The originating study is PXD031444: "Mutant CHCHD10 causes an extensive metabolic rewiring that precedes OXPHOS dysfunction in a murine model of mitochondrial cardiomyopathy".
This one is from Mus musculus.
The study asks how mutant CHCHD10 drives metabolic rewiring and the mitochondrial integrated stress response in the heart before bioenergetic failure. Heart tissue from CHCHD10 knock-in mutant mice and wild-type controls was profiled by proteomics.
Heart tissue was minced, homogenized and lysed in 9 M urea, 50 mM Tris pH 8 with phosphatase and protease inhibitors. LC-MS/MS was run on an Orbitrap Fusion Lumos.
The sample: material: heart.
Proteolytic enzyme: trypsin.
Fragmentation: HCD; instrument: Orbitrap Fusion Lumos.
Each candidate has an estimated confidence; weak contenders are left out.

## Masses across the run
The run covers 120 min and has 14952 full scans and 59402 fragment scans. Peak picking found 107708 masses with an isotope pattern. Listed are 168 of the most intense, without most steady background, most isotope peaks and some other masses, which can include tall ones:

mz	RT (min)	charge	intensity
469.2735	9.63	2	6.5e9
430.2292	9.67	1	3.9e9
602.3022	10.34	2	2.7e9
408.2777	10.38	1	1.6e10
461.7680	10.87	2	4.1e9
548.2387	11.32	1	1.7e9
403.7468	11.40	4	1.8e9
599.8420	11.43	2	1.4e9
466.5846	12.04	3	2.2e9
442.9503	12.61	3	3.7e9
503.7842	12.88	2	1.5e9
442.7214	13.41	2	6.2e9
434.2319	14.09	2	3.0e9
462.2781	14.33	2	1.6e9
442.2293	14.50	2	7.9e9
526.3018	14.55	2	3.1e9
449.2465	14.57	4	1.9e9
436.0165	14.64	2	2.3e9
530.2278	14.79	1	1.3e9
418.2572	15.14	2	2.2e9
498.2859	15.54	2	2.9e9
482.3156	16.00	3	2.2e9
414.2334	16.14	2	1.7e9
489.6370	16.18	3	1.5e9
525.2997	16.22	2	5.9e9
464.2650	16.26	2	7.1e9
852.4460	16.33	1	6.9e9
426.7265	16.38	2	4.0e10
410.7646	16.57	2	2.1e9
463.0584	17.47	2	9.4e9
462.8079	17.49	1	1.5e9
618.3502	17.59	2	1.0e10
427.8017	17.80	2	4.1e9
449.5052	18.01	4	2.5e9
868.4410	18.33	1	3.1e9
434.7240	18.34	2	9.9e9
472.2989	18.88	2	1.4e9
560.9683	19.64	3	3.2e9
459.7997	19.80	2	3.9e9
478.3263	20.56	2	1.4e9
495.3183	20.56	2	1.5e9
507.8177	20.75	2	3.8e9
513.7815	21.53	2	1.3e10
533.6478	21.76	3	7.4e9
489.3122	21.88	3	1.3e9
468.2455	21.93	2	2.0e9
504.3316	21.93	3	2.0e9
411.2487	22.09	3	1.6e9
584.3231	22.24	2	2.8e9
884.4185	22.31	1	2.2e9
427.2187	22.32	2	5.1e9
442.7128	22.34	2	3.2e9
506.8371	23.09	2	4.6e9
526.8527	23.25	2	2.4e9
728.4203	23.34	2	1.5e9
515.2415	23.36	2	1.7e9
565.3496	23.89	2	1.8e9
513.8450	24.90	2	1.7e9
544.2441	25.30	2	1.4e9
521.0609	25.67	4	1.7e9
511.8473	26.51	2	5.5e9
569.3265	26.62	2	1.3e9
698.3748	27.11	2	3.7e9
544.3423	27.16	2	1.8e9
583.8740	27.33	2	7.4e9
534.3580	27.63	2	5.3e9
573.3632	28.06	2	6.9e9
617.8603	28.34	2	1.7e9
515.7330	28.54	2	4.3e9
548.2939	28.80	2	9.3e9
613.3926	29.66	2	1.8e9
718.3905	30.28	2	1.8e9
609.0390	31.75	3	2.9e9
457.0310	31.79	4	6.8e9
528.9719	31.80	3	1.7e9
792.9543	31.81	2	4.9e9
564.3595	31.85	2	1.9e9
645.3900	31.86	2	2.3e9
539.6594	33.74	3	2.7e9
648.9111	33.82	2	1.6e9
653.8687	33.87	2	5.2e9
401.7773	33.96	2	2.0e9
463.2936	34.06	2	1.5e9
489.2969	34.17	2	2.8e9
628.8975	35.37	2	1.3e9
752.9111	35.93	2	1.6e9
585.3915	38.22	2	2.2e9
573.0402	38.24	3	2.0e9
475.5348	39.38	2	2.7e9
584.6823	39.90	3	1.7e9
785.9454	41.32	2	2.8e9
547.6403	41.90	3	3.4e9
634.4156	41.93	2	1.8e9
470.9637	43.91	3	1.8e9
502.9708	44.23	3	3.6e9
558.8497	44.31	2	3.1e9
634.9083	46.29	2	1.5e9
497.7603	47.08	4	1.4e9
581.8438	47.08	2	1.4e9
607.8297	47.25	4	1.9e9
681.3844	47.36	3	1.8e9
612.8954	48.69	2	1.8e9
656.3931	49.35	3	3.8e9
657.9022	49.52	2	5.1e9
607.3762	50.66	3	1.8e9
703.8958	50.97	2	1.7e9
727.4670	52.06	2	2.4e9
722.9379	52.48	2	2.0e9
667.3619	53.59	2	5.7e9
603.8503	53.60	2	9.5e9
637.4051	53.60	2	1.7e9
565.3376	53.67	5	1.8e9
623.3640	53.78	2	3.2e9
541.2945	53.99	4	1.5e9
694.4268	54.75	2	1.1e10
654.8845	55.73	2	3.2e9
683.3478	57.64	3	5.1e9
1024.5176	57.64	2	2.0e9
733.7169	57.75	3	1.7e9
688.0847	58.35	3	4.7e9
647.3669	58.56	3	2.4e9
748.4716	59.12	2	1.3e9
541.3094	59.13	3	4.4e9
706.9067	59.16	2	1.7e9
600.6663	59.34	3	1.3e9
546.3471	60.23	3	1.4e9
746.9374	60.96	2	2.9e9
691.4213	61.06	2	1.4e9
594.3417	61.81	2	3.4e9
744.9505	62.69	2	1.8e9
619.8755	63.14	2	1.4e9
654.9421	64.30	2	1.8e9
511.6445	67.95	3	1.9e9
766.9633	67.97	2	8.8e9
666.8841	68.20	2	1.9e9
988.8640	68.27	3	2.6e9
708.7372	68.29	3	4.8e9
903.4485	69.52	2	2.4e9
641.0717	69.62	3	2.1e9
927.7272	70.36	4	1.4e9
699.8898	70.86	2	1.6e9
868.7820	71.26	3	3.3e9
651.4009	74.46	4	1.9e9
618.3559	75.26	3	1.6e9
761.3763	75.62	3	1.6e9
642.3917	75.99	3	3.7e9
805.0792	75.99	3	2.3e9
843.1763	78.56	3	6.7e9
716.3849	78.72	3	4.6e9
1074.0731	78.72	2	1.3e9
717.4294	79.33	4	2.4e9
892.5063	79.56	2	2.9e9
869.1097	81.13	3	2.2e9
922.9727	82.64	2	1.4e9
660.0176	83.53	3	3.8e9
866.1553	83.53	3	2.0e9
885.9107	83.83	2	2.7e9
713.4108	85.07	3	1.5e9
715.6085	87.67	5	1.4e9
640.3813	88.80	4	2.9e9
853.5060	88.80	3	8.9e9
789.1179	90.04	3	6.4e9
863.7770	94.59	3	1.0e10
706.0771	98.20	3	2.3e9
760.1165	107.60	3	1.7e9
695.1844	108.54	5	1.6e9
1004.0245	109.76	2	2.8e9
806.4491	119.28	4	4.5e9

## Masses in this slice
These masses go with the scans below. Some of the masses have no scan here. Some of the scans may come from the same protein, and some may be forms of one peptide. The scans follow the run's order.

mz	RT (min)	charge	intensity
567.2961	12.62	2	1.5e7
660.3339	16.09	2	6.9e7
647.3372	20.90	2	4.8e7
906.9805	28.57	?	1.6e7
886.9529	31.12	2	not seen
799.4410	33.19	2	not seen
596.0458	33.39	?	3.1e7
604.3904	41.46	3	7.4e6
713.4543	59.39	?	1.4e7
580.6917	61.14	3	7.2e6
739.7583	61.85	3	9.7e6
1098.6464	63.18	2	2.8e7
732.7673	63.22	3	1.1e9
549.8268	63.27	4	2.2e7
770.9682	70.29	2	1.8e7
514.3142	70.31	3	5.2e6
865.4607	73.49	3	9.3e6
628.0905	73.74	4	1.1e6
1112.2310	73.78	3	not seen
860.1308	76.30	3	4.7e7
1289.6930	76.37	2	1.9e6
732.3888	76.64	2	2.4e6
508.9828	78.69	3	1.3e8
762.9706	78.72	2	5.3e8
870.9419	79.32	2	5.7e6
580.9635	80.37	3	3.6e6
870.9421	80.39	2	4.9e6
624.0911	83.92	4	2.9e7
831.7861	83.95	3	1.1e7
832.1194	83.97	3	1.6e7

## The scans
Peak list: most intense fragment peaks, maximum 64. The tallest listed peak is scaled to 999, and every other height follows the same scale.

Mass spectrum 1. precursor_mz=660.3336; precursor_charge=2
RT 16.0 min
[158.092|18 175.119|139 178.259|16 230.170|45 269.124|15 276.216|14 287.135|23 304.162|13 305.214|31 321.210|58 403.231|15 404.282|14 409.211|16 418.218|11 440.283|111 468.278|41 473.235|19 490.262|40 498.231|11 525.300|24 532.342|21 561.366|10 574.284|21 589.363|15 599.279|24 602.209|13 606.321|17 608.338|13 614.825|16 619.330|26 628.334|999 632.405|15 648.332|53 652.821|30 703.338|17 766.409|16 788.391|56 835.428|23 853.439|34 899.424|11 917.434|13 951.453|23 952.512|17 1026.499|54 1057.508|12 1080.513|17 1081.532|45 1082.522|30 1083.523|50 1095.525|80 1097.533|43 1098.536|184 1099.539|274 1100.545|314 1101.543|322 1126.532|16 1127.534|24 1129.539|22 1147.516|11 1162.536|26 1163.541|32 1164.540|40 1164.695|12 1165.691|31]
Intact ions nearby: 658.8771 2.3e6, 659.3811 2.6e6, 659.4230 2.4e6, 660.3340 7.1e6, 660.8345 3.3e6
Annotation: y1 = 175.119 | y2 = 304.162 | y3 = 403.231 | y4 = 490.262 | y6 = 648.332 | b1 = 468.278 | b2 = 525.300 | b6 = 917.434 | y1-NH3 = 158.092 | y2-NH3 = 287.135 | y4-NH3 = 473.235 | y5-NH3 = 574.284 | y8-CH4SO = 788.391 | b3-CH4SO = 608.338 | b5-CH4SO = 766.409 | b6-CH4SO = 853.439 | b6-H2O = 899.424 | b7-CH4SO = 952.512 | b8-H2O = 1127.534 | a1 = 440.283 | parent-CH4SO(2+) = 628.334 | cleaved tag = 305.214
Putative peptide: (tmtpro)-YGM(ox)GTSVER
Confidence in the match: 90%

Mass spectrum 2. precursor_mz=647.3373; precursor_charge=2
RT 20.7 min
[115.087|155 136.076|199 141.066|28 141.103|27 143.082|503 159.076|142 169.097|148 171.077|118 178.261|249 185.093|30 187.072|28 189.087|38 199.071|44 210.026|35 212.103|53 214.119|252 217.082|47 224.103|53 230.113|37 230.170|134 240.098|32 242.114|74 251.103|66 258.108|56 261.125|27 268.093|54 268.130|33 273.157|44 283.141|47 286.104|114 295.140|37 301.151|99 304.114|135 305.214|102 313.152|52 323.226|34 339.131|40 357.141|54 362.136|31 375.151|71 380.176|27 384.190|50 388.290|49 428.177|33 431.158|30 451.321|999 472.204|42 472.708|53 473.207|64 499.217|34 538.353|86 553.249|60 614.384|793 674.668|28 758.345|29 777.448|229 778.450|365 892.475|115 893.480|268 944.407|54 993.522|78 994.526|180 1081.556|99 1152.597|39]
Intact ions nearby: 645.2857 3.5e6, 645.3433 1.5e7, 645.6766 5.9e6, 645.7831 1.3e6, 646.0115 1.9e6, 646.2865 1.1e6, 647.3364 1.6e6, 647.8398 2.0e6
Annotation: y1 = 451.321 | y2 = 614.384 | y3 = 777.448 | y4 = 892.475 | y5 = 993.522 | b2 = 143.082 | b3 = 214.119 | b4 = 301.151 | b4-H2O = 283.141 | b5-H2O = 384.190 | b6-H2O = 499.217 | a2 = 115.087 | a4 = 273.157 | internal-AS-H2O = 141.066 | internal-AS = 159.076 | internal-ST-H2O = 171.077 | internal-ST = 189.087 | internal-TD-H2O = 199.071 | internal-AAS-H2O = 212.103 | internal-TD = 217.082 | internal-AAS = 230.113 | internal-STD-H2O = 286.104 | internal-STD = 304.114 | internal-ASTD = 375.151 | Y immonium = 136.076 | cleaved tag = 305.214
Putative peptide: AAASTDYYK(tmtpro)
Confidence in the match: 99%

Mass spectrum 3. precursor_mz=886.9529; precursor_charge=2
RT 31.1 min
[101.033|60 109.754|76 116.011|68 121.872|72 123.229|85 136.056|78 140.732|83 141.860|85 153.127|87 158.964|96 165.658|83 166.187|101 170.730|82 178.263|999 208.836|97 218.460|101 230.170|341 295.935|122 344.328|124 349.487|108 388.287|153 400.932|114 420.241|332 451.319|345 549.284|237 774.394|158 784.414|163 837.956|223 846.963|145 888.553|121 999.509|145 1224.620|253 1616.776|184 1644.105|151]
Annotation: y10 = 999.509 | y12 = 1224.620 | b1 = 420.241 | b2 = 549.284 | b4 = 774.394
Putative peptide: (tmtpro)-N(deam)EPQNPGANSARGR
Confidence in the match: 60%

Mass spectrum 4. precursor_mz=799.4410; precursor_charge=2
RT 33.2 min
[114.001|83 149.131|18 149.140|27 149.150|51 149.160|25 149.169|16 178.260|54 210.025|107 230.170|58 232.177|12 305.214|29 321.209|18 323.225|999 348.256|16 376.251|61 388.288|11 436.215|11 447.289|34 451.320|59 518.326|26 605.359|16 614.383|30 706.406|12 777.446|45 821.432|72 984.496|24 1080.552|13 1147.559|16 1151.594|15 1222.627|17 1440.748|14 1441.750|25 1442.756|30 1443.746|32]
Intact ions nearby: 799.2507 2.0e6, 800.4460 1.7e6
Relative to scan 2, the neutral mass is about 304.21 Da heavier. Shared peaks include that scan's y1, y2 and y3. Moved by the same mass: that scan's b2 to 447.289, b3 to 518.326, b4 to 605.359.
Annotation: y1 = 451.320 | y2 = 614.383 | y3 = 777.446 | y6 = 1080.552 | y7 = 1151.594 | y8 = 1222.627 | b1 = 376.251 | b2 = 447.289 | b3 = 518.326 | b4 = 605.359 | b5 = 706.406 | b6 = 821.432 | b7 = 984.496 | b8 = 1147.559 | a1 = 348.256 | cleaved tag = 305.214
Putative peptide: (tmtpro)-AAASTDYYK(tmtpro)
Confidence in the match: 99%

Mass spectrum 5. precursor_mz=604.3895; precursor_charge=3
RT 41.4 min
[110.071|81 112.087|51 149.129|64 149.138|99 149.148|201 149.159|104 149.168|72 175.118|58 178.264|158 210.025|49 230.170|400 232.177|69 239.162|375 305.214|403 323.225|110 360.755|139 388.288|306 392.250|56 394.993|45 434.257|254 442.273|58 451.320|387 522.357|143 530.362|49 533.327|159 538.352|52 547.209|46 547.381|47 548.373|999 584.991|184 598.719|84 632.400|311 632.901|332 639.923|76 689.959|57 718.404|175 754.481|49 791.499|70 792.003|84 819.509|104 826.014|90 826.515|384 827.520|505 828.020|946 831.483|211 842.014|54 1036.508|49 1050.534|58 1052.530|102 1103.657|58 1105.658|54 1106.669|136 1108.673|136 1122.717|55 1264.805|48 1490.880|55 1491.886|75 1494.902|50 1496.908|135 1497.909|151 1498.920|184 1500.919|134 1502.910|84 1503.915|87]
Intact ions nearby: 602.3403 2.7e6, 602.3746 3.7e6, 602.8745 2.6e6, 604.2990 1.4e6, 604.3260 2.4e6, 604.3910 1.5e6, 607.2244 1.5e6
Annotation: y1 = 451.320 | y2 = 548.373 | y4(2+) = 547.381 | y6(2+) = 639.923 | b1 = 434.257 | b2 = 533.327 | b4 = 718.404 | b5 = 831.483 | b6(2+) = 632.400 | y2-H2O = 530.362 | parent-NH3(3+) = 598.719 | cleaved tag = 305.214 | b6(2+) 13C = 632.901
Putative peptide: (tmtpro)-EVANLK(tmtpro)PK(tmtpro)
Confidence in the match: 99%

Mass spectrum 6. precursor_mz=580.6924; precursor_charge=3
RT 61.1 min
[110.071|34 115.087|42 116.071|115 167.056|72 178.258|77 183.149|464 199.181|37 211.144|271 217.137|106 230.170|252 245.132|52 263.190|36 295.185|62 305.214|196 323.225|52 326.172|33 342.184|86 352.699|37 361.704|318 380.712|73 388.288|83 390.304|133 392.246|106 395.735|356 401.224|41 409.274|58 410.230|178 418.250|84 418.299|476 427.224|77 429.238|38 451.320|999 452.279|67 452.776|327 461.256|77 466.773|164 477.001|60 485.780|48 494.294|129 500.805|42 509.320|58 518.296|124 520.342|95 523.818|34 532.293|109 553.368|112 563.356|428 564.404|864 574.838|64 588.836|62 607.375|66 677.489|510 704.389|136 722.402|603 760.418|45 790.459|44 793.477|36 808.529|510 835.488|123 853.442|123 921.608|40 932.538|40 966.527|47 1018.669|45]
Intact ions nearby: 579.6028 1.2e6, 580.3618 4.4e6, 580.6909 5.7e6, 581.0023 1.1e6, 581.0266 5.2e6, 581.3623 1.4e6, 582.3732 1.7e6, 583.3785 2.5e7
Annotation: y1 = 451.320 | y2 = 564.404 | y3 = 677.489 | y4 = 808.529 | y5 = 921.608 | y6 = 1018.669 | b2 = 520.342 | b3 = 607.375 | b4 = 722.402 | b4(2+) = 361.704 | b5(2+) = 410.230 | b6 = 932.538 | b6(2+) = 466.773 | b7(2+) = 532.293 | b8(2+) = 588.836 | b3-H2O(2+) = 295.185 | b4-H2O = 704.389 | b4-H2O(2+) = 352.699 | b5-H2O(2+) = 401.224 | internal-PI-CO = 183.149 | internal-PI = 211.144 | internal-IM-CO = 217.137 | internal-IM = 245.132 | internal-DPI = 326.172 | internal-PIM = 342.184 | cleaved tag = 305.214
Putative peptide: SK(tmtpro)SDPIMLLK(tmtpro)
Confidence in the match: 98%

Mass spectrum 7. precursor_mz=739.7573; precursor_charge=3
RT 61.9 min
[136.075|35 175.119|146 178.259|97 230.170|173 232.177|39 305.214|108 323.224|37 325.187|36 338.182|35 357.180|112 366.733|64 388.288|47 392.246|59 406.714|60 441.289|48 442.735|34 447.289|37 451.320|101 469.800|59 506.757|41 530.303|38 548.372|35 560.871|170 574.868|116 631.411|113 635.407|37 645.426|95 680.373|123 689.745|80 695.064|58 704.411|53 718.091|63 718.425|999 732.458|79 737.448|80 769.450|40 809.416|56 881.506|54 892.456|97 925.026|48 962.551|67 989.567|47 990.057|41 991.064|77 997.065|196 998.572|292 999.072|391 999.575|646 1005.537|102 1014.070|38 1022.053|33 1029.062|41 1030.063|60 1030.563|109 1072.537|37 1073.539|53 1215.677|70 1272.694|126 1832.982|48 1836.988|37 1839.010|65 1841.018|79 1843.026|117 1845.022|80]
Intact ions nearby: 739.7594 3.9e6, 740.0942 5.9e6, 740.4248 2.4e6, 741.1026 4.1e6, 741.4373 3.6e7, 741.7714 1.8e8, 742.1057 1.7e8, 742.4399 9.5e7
Annotation: y1 = 175.119 | y2 = 338.182 | y5 = 680.373 | y6 = 809.416 | b1 = 392.246 | b3(2+) = 441.289 | b4(2+) = 469.800 | b6(2+) = 574.868 | b7(2+) = 631.411 | b9(2+) = 769.450 | y7-CH4SO = 892.456 | y8-CH4SO = 1005.537 | y10-CH4SO = 1215.677 | y11-CH4SO = 1272.694 | b11-NH3(2+) = 881.506 | parent-CH4SO(3+) = 718.425 | Y immonium = 136.075 | cleaved tag = 305.214
Putative peptide: (tmtpro)-SGK(tmtpro)GPILM(ox)ELQTYR
Confidence in the match: 90%

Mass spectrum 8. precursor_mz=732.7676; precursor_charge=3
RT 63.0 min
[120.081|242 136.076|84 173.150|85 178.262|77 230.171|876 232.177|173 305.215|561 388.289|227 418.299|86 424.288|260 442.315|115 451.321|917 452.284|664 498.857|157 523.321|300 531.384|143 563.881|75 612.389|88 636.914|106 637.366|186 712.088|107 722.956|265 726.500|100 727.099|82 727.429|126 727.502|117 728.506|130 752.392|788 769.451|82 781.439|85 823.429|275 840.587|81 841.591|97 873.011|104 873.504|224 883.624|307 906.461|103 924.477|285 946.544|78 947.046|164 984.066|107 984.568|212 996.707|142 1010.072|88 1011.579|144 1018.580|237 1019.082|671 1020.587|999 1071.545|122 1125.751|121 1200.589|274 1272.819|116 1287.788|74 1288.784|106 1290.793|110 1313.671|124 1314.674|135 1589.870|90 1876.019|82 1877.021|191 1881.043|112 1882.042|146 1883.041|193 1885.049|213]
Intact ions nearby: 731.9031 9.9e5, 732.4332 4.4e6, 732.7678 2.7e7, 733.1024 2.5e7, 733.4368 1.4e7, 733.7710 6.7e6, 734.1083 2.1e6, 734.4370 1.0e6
Annotation: y1 = 451.321 | y2 = 883.624 | y2(2+) = 442.315 | y3 = 996.707 | y3(2+) = 498.857 | y4 = 1125.751 | y5 = 1272.819 | y5(2+) = 636.914 | y7(2+) = 722.956 | y10(2+) = 873.011 | b1 = 452.284 | b2 = 523.321 | b3 = 637.366 | b4 = 752.392 | b5 = 823.429 | b6 = 924.477 | b7 = 1071.545 | b8 = 1200.589 | b9 = 1313.671 | b6-H2O = 906.461 | a1 = 424.288 | parent-NH3(3+) = 727.099 | F immonium = 120.081 | cleaved tag = 305.215 | parent-NH3(3+) 13C = 727.429 | b9 13C = 1314.674
Putative peptide: (tmtpro)-FANDATFEIK(tmtpro)K(tmtpro)
Confidence in the match: 99%

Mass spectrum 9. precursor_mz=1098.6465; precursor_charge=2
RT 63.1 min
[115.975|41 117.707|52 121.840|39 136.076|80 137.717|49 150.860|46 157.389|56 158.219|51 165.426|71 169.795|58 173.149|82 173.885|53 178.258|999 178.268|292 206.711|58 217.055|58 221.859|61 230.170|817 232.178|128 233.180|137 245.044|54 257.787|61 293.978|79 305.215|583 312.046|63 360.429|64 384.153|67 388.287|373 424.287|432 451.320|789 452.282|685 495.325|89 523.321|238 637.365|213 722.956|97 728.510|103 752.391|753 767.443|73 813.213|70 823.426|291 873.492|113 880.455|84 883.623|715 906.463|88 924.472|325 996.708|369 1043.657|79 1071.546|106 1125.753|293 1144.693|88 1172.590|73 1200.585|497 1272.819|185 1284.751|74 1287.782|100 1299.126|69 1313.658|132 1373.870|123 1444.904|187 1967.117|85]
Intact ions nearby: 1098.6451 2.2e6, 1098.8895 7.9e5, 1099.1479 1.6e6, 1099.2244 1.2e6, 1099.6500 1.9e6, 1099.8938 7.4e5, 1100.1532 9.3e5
Same neutral mass as scan 8, at another charge and at about the same time. The peaks in common include that scan's b7, b8, y1, y2, y3, y4, y5 and y7(2+).
Annotation: y1 = 451.320 | y2 = 883.623 | y3 = 996.708 | y4 = 1125.753 | y5 = 1272.819 | y6 = 1373.870 | y7 = 1444.904 | y7(2+) = 722.956 | b1 = 452.282 | b2 = 523.321 | b3 = 637.365 | b4 = 752.391 | b5 = 823.426 | b6 = 924.472 | b7 = 1071.546 | b8 = 1200.585 | b10(2+) = 873.492 | b6-H2O = 906.463 | a1 = 424.287 | a2 = 495.325 | a8 = 1172.590 | cleaved tag = 305.215
Putative peptide: (tmtpro)-FANDATFEIK(tmtpro)K(tmtpro)
Confidence in the match: 99%

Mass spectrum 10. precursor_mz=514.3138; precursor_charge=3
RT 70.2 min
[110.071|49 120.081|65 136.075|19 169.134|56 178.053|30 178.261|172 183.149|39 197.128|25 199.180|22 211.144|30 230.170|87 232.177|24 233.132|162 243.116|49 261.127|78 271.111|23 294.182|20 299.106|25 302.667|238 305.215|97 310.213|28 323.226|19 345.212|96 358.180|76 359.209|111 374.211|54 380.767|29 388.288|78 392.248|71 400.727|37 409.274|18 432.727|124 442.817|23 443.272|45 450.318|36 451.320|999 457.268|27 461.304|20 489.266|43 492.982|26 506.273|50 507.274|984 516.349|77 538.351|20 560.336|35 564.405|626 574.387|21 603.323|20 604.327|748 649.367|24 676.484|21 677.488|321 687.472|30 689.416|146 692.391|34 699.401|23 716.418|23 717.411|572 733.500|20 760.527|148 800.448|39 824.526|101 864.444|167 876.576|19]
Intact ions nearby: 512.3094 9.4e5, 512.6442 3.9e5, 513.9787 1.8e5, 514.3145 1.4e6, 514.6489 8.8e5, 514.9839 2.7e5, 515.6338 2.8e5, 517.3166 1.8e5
Compared with scan 6, the neutral mass is about 199.14 Da lighter. Shared peaks include scan 6's y1, y2 and y3.
Annotation: y1 = 451.320 | y2 = 564.405 | y3 = 677.488 | y4 = 824.526 | b1 = 392.248 | b2 = 507.274 | b3 = 604.327 | b4 = 717.411 | b5 = 864.444 | y4-CH4SO = 760.527 | b2-H2O = 489.266 | b4-H2O = 699.401 | b5-CH4SO = 800.448 | a4 = 689.416 | parent-CH4SO(3+) = 492.982 | internal-PI-CO = 183.149 | internal-PI = 211.144 | internal-IM(ox)-CO = 233.132 | internal-IM(ox) = 261.127 | internal-PIM(ox) = 358.180 | internal-IM(ox)L = 374.211 | cleaved tag = 305.215
Putative peptide: (tmtpro)-SDPIM(ox)LLK(tmtpro)
Confidence in the match: 99%

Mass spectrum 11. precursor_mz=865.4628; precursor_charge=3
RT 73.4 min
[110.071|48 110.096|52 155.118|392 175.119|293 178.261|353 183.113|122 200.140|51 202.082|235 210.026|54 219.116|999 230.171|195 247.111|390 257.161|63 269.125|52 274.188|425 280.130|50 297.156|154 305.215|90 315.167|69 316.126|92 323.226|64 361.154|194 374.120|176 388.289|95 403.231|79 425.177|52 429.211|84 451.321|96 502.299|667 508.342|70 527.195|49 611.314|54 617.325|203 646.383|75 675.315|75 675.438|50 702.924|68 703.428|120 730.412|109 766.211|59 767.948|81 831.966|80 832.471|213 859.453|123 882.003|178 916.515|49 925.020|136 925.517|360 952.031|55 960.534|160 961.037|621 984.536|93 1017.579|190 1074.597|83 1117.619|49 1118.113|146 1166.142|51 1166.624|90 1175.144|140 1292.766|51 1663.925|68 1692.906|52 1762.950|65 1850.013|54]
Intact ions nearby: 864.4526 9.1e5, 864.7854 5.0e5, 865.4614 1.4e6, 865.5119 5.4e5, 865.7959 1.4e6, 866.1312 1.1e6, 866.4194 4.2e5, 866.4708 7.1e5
Annotation: y1 = 175.119 | y2 = 274.188 | y3 = 403.231 | y4 = 502.299 | y5 = 617.325 | y6 = 730.412 | y7 = 859.453 | y8(2+) = 646.383 | y9(2+) = 702.924 | y11(2+) = 831.966 | y13(2+) = 925.020 | y14(2+) = 960.534 | y17(2+) = 1117.619 | b2 = 247.111 | b3 = 361.154 | b6 = 675.315 | y2-NH3 = 257.161 | b2-CH4SO = 183.113 | b3-CH4SO = 297.156 | b6-CH4SO = 611.314 | a2 = 219.116 | internal-NS = 202.082 | internal-SNL = 315.167 | internal-NSN = 316.126 | internal-NSNL = 429.211 | internal-ELK(tmtpro) = 675.438 | cleaved tag = 305.215
Putative peptide: M(ox)VNSNLASVEELK(tmtpro)EIDVEVR
Confidence in the match: 99%

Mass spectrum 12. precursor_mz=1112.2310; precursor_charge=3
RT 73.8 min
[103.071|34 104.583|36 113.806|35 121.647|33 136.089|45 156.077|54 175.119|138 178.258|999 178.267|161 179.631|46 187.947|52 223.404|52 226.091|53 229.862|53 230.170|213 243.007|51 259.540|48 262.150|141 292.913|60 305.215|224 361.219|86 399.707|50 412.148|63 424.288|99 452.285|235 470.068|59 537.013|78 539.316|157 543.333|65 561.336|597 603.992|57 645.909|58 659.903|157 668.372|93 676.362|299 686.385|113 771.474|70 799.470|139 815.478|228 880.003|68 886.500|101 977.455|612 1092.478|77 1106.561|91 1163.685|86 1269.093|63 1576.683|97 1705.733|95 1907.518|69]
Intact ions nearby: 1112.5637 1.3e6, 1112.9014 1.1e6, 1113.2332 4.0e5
Annotation: y1 = 175.119 | y2 = 262.150 | y3 = 361.219 | y5 = 561.336 | y6 = 676.362 | y9 = 977.455 | y10 = 1092.478 | y14 = 1576.683 | y15 = 1705.733 | b1 = 452.285 | b2 = 539.316 | b3 = 686.385 | b4 = 799.470 | b5 = 886.500 | b6(2+) = 659.903 | b9(2+) = 815.478 | b10(2+) = 880.003 | b3-H2O = 668.372 | a1 = 424.288 | a4 = 771.474 | parent-NH3(3+) = 1106.561 | cleaved tag = 305.215
Putative peptide: (tmtpro)-FSFLSK(tmtpro)PVDENNQQDGEDDSLVSR
Confidence in the match: 99%

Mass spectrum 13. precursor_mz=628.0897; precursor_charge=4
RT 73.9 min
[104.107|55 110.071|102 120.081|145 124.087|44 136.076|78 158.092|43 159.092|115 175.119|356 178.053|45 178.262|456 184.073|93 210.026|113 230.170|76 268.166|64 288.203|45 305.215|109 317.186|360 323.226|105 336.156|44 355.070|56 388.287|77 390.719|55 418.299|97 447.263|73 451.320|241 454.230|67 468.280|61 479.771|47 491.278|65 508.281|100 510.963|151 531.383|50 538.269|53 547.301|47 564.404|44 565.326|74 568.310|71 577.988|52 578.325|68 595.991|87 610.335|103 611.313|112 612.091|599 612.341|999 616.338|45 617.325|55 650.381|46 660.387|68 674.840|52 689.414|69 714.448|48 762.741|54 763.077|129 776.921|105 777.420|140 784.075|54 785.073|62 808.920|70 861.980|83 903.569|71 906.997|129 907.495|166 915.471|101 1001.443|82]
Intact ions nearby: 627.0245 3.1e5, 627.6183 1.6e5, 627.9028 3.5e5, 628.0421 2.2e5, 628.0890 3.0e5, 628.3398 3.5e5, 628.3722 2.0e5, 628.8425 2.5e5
Annotation: y1 = 175.119 | y4 = 547.301 | y5 = 660.387 | y14(2+) = 808.920 | b3(2+) = 317.186 | b4(2+) = 390.719 | b5(2+) = 447.263 | b11(3+) = 510.963 | b14(3+) = 617.325 | y1-NH3 = 158.092 | y8-CH4SO = 915.471 | y14-CH4SO(2+) = 776.921 | b3-NH3 = 616.338 | b9-NH3(2+) = 650.381 | parent-CH4SO(4+) = 612.091 | internal-IPG = 268.166 | F immonium = 120.081 | cleaved tag = 305.215 | parent-CH4SO(4+) 13C = 612.341 | y14-CH4SO(2+) 13C = 777.420
Putative peptide: (tmtpro)-RGDFIPGLRVDGM(ox)DILC(cam)VR
Confidence in the match: 90%

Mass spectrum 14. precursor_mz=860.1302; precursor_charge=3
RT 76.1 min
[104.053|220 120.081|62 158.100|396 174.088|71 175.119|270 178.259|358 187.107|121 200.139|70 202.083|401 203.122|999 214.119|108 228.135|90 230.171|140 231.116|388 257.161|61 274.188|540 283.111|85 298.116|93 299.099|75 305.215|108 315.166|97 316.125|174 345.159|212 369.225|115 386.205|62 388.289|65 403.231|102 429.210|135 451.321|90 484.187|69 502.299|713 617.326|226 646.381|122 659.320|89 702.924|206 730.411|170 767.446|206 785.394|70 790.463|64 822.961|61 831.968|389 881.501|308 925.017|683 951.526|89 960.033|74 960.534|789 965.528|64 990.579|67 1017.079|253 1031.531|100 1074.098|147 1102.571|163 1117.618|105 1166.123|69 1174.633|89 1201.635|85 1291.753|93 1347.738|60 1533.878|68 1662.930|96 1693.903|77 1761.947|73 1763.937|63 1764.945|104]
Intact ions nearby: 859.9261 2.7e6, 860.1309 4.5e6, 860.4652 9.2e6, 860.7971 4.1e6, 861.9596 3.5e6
Relative to scan 11, this peptide measures about 16.00 Da lighter. Recurring here: scan 11's y5, y6, y8(2+), y9(2+), y11(2+), y13(2+), y14(2+) and y17(2+). Shifted by that mass: that scan's b2 to 231.116, b3 to 345.159, b6 to 659.320.
Annotation: y1 = 175.119 | y2 = 274.188 | y3 = 403.231 | y4 = 502.299 | y5 = 617.326 | y6 = 730.411 | y8 = 1291.753 | y8(2+) = 646.381 | y9(2+) = 702.924 | y10 = 1533.878 | y10(2+) = 767.446 | y11 = 1662.930 | y11(2+) = 831.968 | y12(2+) = 881.501 | y13(2+) = 925.017 | y14(2+) = 960.534 | y15(2+) = 1017.079 | y16(2+) = 1074.098 | y17(2+) = 1117.618 | y18(2+) = 1174.633 | b2 = 231.116 | b3 = 345.159 | b6 = 659.320 | y2-NH3 = 257.161 | y3-NH3 = 386.205 | y11-H2O(2+) = 822.961 | y14-H2O(2+) = 951.526 | y18-NH3(2+) = 1166.123 | a2 = 203.122 | internal-NS-CO = 174.088 | internal-SV = 187.107 | internal-NL-CO = 200.139 | internal-NS = 202.083 | internal-VN = 214.119 | internal-NL = 228.135 | internal-NSN-H2O = 298.116 | internal-SNL = 315.166 | internal-NSN = 316.125 | internal-NSNL = 429.210 | internal-K(tmtpro)EID = 790.463 | M immonium = 104.053 | cleaved tag = 305.215
Putative peptide: MVNSNLASVEELK(tmtpro)EIDVEVR
Confidence in the match: 99%

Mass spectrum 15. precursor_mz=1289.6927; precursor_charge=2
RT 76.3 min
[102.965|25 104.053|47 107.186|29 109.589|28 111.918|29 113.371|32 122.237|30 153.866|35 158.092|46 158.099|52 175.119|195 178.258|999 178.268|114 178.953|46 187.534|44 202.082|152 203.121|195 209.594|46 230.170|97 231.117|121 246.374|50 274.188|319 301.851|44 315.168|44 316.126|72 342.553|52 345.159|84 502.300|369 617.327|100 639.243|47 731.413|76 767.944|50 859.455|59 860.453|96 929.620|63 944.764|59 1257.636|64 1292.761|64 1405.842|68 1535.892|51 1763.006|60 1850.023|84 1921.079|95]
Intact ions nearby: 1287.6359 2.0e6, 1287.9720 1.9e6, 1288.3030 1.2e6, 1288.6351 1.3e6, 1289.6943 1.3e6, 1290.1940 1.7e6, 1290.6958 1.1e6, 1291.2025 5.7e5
The same neutral mass as scan 14, at another charge and at about the same time. The peaks in common include scan 14's b2, b3, y1, y2, y4 and y5.
Annotation: y1 = 175.119 | y2 = 274.188 | y4 = 502.300 | y5 = 617.327 | y7 = 859.455 | b2 = 231.117 | b3 = 345.159 | y1-NH3 = 158.092 | a2 = 203.121 | internal-SNL = 315.168 | internal-NSN = 316.126 | M immonium = 104.053
Putative peptide: MVNSNLASVEELK(tmtpro)EIDVEVR
Confidence in the match: 90%

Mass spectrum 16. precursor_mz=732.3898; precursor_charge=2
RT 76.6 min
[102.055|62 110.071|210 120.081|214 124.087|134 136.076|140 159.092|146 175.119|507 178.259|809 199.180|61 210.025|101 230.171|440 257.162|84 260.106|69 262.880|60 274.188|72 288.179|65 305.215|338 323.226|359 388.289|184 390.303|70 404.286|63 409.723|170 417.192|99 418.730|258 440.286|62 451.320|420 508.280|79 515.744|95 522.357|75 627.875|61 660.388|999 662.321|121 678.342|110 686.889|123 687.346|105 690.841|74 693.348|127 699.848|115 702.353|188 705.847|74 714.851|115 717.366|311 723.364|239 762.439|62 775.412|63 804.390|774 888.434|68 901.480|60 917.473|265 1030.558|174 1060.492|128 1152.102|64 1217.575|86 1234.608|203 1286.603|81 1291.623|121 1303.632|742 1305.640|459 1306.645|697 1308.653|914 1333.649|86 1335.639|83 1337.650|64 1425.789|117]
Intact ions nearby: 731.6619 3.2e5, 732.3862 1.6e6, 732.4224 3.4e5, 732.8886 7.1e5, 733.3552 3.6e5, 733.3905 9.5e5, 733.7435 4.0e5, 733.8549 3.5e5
Annotation: y1 = 175.119 | y2 = 274.188 | y5 = 660.388 | y6 = 775.412 | y9 = 1060.492 | b1 = 404.286 | b5 = 804.390 | b6 = 917.473 | b7 = 1030.558 | y2-NH3 = 257.162 | y3-NH3 = 417.192 | cleaved tag = 305.215
Putative peptide: (tmtpro)-VD(-h2o)GMDILC(cam)VR
Confidence in the match: 65%
Runners-up: (tmtpro)-VDGMD(-h2o)ILC(cam)VR (20%)

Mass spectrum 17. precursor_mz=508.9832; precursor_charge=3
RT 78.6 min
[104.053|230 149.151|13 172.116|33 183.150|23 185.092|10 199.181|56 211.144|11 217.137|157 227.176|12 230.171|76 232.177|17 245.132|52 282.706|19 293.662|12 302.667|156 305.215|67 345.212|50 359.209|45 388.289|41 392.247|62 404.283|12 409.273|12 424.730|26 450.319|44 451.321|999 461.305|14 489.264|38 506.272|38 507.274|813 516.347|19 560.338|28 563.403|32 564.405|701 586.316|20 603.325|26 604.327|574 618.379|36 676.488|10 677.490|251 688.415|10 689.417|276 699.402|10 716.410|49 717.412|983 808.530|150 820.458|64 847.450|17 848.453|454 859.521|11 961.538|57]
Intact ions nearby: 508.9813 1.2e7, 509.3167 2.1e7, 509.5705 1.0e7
Relative to scan 10, the neutral mass is about 15.99 Da lighter. Shared peaks include that scan's b1, b2, b3, b4, y1, y2 and y3. Shifted by that mass: that scan's b5 to 848.453, y4 to 808.530.
Annotation: y1 = 451.321 | y2 = 564.405 | y2(2+) = 282.706 | y3 = 677.490 | y4 = 808.530 | b1 = 392.247 | b2 = 507.274 | b3 = 604.327 | b4 = 717.412 | b5 = 848.453 | b6 = 961.538 | b2-H2O = 489.264 | b3-H2O = 586.316 | b4-H2O = 699.402 | a4 = 689.417 | a5 = 820.458 | internal-PI-CO = 183.150 | internal-LL-CO = 199.181 | internal-PI = 211.144 | internal-IM-CO = 217.137 | internal-LL = 227.176 | internal-IM = 245.132 | M immonium = 104.053 | cleaved tag = 305.215
Putative peptide: (tmtpro)-SDPIMLLK(tmtpro)
Confidence in the match: 99%

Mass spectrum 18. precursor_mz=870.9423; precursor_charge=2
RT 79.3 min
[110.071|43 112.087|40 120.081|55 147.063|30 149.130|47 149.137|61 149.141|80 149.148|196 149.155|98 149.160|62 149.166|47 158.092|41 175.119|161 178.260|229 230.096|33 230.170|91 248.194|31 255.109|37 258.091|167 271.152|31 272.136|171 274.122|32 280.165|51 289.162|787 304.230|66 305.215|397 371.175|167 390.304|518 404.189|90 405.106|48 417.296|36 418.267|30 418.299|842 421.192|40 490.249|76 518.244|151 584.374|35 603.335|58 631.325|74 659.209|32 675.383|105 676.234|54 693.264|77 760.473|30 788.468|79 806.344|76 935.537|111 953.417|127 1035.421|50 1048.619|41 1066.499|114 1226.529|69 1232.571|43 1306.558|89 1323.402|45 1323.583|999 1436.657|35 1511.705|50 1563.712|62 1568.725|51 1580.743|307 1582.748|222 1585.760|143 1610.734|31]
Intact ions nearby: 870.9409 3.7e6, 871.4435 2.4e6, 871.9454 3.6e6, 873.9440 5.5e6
Annotation: y1 = 175.119 | y2 = 289.162 | y3 = 404.189 | y5 = 693.264 | y6 = 806.344 | y7 = 953.417 | y8 = 1066.499 | y9 = 1226.529 | y10 = 1323.583 | b1 = 418.299 | b3 = 675.383 | b4 = 788.468 | b5 = 935.537 | b6 = 1048.619 | y1-NH3 = 158.092 | y2-H2O = 271.152 | y2-NH3 = 272.136 | y5-NH3 = 676.234 | y10-NH3 = 1306.558 | a1 = 390.304 | a4 = 760.473 | internal-PC(cam)-CO = 230.096 | internal-PC(cam) = 258.091 | internal-C(cam)I = 274.122 | internal-PC(cam)I = 371.175 | internal-C(cam)EN(deam) = 405.106 | internal-C(cam)IF = 421.192 | internal-PC(cam)IF = 518.244 | internal-PC(cam)IFI = 631.325 | R-NH3 immonium = 112.087 | F immonium = 120.081 | cleaved tag = 305.215
Putative peptide: (tmtpro)-LPC(cam)IFIC(cam)EN(deam)NR
Confidence in the match: 99%

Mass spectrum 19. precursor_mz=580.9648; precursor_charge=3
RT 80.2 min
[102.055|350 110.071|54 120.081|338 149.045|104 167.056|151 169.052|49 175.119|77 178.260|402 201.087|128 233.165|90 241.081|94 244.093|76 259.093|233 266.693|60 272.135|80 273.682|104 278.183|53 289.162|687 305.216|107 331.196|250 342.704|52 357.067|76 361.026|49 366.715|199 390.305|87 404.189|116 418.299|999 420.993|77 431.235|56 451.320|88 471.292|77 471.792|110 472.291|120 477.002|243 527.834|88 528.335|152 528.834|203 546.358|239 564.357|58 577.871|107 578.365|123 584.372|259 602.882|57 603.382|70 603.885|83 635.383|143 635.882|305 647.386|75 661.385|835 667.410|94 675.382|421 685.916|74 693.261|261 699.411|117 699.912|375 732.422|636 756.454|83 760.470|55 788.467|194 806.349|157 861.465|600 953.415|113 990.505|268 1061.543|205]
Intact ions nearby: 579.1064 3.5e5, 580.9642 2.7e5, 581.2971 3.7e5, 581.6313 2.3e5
Same neutral mass as scan 18, at another charge. Recurring here: that scan's b3, b4, y1, y2, y3, y5, y6 and y7.
Annotation: y1 = 175.119 | y2 = 289.162 | y3 = 404.189 | y5 = 693.261 | y6 = 806.349 | y7 = 953.415 | b1 = 418.299 | b3 = 675.382 | b4 = 788.467 | y2-NH3 = 272.135 | a1 = 390.305 | a3 = 647.386 | a4 = 760.470 | E immonium = 102.055 | F immonium = 120.081 | cleaved tag = 305.216
Putative peptide: (tmtpro)-LPC(cam)IFIC(cam)EN(deam)NR
Confidence in the match: 99%

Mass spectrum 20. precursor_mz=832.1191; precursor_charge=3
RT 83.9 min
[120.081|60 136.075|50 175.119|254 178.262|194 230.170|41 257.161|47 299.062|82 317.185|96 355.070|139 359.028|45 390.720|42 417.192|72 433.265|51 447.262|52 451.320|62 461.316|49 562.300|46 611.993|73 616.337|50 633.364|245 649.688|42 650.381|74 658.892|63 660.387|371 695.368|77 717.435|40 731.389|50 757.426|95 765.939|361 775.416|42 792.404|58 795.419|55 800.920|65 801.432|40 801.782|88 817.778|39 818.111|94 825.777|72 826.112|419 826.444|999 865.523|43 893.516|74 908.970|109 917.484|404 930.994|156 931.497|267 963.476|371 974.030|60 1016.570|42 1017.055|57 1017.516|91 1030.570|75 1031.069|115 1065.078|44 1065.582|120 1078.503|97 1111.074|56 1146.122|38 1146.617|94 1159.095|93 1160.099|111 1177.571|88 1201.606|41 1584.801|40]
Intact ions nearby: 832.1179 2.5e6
Annotation: y1 = 175.119 | y5 = 660.387 | y6 = 775.416 | y8 = 963.476 | y9 = 1078.503 | y10 = 1177.571 | y14(2+) = 800.920 | y16(2+) = 930.994 | b1 = 461.316 | b3 = 633.364 | b3(2+) = 317.185 | b4(2+) = 390.720 | b5 = 893.516 | b5(2+) = 447.262 | b9(2+) = 658.892 | b11(2+) = 765.939 | b14(2+) = 917.484 | b15(2+) = 974.030 | b16(2+) = 1030.570 | y2-NH3 = 257.161 | y3-NH3 = 417.192 | y14-NH3(2+) = 792.404 | b3-NH3 = 616.337 | b9-NH3(2+) = 650.381 | b11-NH3(2+) = 757.426 | b14-NH3(2+) = 908.970 | a5 = 865.523 | parent-H2O(3+) = 825.777 | parent-NH3(3+) = 826.112 | F immonium = 120.081 | parent-NH3(3+) 13C = 826.444 | y16(2+) 13C = 931.497 | b16(2+) 13C = 1031.069
Putative peptide: (tmtpro)-RGDFIPGLRVDGMDILC(cam)VR isolated at M+1
Confidence in the match: 99%

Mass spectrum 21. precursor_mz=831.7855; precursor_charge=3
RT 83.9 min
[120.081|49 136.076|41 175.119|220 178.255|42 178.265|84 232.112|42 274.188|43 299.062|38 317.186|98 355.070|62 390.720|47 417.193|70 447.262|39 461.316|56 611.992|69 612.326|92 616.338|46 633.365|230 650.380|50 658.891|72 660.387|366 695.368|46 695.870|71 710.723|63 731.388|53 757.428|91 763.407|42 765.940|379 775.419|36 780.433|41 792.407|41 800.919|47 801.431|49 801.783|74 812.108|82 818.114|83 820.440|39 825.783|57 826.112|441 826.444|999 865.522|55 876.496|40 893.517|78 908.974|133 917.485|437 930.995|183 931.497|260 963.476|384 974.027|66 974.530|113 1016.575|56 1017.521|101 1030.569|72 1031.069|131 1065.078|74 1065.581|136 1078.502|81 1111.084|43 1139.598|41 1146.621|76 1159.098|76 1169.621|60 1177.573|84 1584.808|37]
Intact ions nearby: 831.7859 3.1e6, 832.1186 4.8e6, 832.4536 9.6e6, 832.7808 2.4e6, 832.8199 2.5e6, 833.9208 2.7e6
Against scan 13, the neutral mass is about 16.00 Da lighter. The peaks in common include that scan's b3(2+), b4(2+), b5(2+), y1 and y5. Moved by the same mass, divided by the ion's charge: scan 13's y14(2+) to 800.919.
Annotation: y1 = 175.119 | y2 = 274.188 | y5 = 660.387 | y6 = 775.419 | y8 = 963.476 | y9 = 1078.502 | y10 = 1177.573 | y14(2+) = 800.919 | y16(2+) = 930.995 | b1 = 461.316 | b3 = 633.365 | b3(2+) = 317.186 | b4 = 780.433 | b4(2+) = 390.720 | b5 = 893.517 | b5(2+) = 447.262 | b9(2+) = 658.891 | b11(2+) = 765.940 | b14(2+) = 917.485 | b15(2+) = 974.027 | b16(2+) = 1030.569 | y3-NH3 = 417.193 | y14-NH3(2+) = 792.407 | b3-NH3 = 616.338 | b4-NH3 = 763.407 | b5-NH3 = 876.496 | b9-NH3(2+) = 650.380 | b11-NH3(2+) = 757.428 | b14-NH3(2+) = 908.974 | a5 = 865.522 | parent-H2O(3+) = 825.783 | parent-NH3(3+) = 826.112 | F immonium = 120.081 | parent-NH3(3+) 13C = 826.444 | y16(2+) 13C = 931.497 | b15(2+) 13C = 974.530 | b16(2+) 13C = 1031.069
Putative peptide: (tmtpro)-RGDFIPGLRVDGMDILC(cam)VR
Confidence in the match: 99%

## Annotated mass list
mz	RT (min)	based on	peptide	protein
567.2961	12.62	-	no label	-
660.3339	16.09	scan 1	(tmtpro)-YGM(ox)GTSVER	Pdha1
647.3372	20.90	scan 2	AAASTDYYK(tmtpro)	Pdha1
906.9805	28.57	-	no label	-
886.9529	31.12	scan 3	(tmtpro)-N(deam)EPQNPGANSARGR (uncertain)	Rab5a, if the peptide is right
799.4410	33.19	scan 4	(tmtpro)-AAASTDYYK(tmtpro)	Pdha1
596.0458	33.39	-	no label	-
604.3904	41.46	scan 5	(tmtpro)-EVANLK(tmtpro)PK(tmtpro)	Supt5h
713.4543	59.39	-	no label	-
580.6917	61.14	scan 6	SK(tmtpro)SDPIMLLK(tmtpro)	Pdha1
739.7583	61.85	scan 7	(tmtpro)-SGK(tmtpro)GPILM(ox)ELQTYR	Pdha1
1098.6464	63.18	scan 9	(tmtpro)-FANDATFEIK(tmtpro)K(tmtpro)	Pdha1
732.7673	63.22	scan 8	(tmtpro)-FANDATFEIK(tmtpro)K(tmtpro)	Pdha1
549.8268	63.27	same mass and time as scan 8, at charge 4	(tmtpro)-FANDATFEIK(tmtpro)K(tmtpro)	Pdha1
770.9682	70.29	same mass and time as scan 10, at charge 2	(tmtpro)-SDPIM(ox)LLK(tmtpro)	Pdha1
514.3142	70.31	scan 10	(tmtpro)-SDPIM(ox)LLK(tmtpro)	Pdha1
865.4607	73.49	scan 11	M(ox)VNSNLASVEELK(tmtpro)EIDVEVR	Pdha1
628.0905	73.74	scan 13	(tmtpro)-RGDFIPGLRVDGM(ox)DILC(cam)VR	Pdha1
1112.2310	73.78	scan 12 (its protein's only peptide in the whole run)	(tmtpro)-FSFLSK(tmtpro)PVDENNQQDGEDDSLVSR	Nup98 (rests on one peptide)
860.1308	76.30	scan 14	MVNSNLASVEELK(tmtpro)EIDVEVR	Pdha1
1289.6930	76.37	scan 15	MVNSNLASVEELK(tmtpro)EIDVEVR	Pdha1
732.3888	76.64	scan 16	(tmtpro)-VD(-h2o)GMDILC(cam)VR (site uncertain)	Pdha1
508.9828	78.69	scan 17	(tmtpro)-SDPIMLLK(tmtpro)	Pdha1
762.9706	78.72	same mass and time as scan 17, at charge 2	(tmtpro)-SDPIMLLK(tmtpro)	Pdha1
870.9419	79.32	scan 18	(tmtpro)-LPC(cam)IFIC(cam)EN(deam)NR	Pdha1
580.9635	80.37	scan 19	(tmtpro)-LPC(cam)IFIC(cam)EN(deam)NR	Pdha1
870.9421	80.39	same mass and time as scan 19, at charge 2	(tmtpro)-LPC(cam)IFIC(cam)EN(deam)NR	Pdha1
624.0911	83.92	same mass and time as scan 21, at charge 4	(tmtpro)-RGDFIPGLRVDGMDILC(cam)VR	Pdha1
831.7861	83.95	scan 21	(tmtpro)-RGDFIPGLRVDGMDILC(cam)VR	Pdha1
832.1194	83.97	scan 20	(tmtpro)-RGDFIPGLRVDGMDILC(cam)VR isolated at M+1	Pdha1

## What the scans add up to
- Scans 1, 2, 4, 6, 7, 8, 9, 10, 11, 13, 14, 15, 16, 17, 18, 19, 20 and 21: 10 peptides of Pyruvate dehydrogenase E1 component subunit alpha, somatic form, mitochondrial (Pdha1, P35486). These scans cover residues 30-40, 216-263, 275-288, 312-321 and 324-343 of its 390 residues.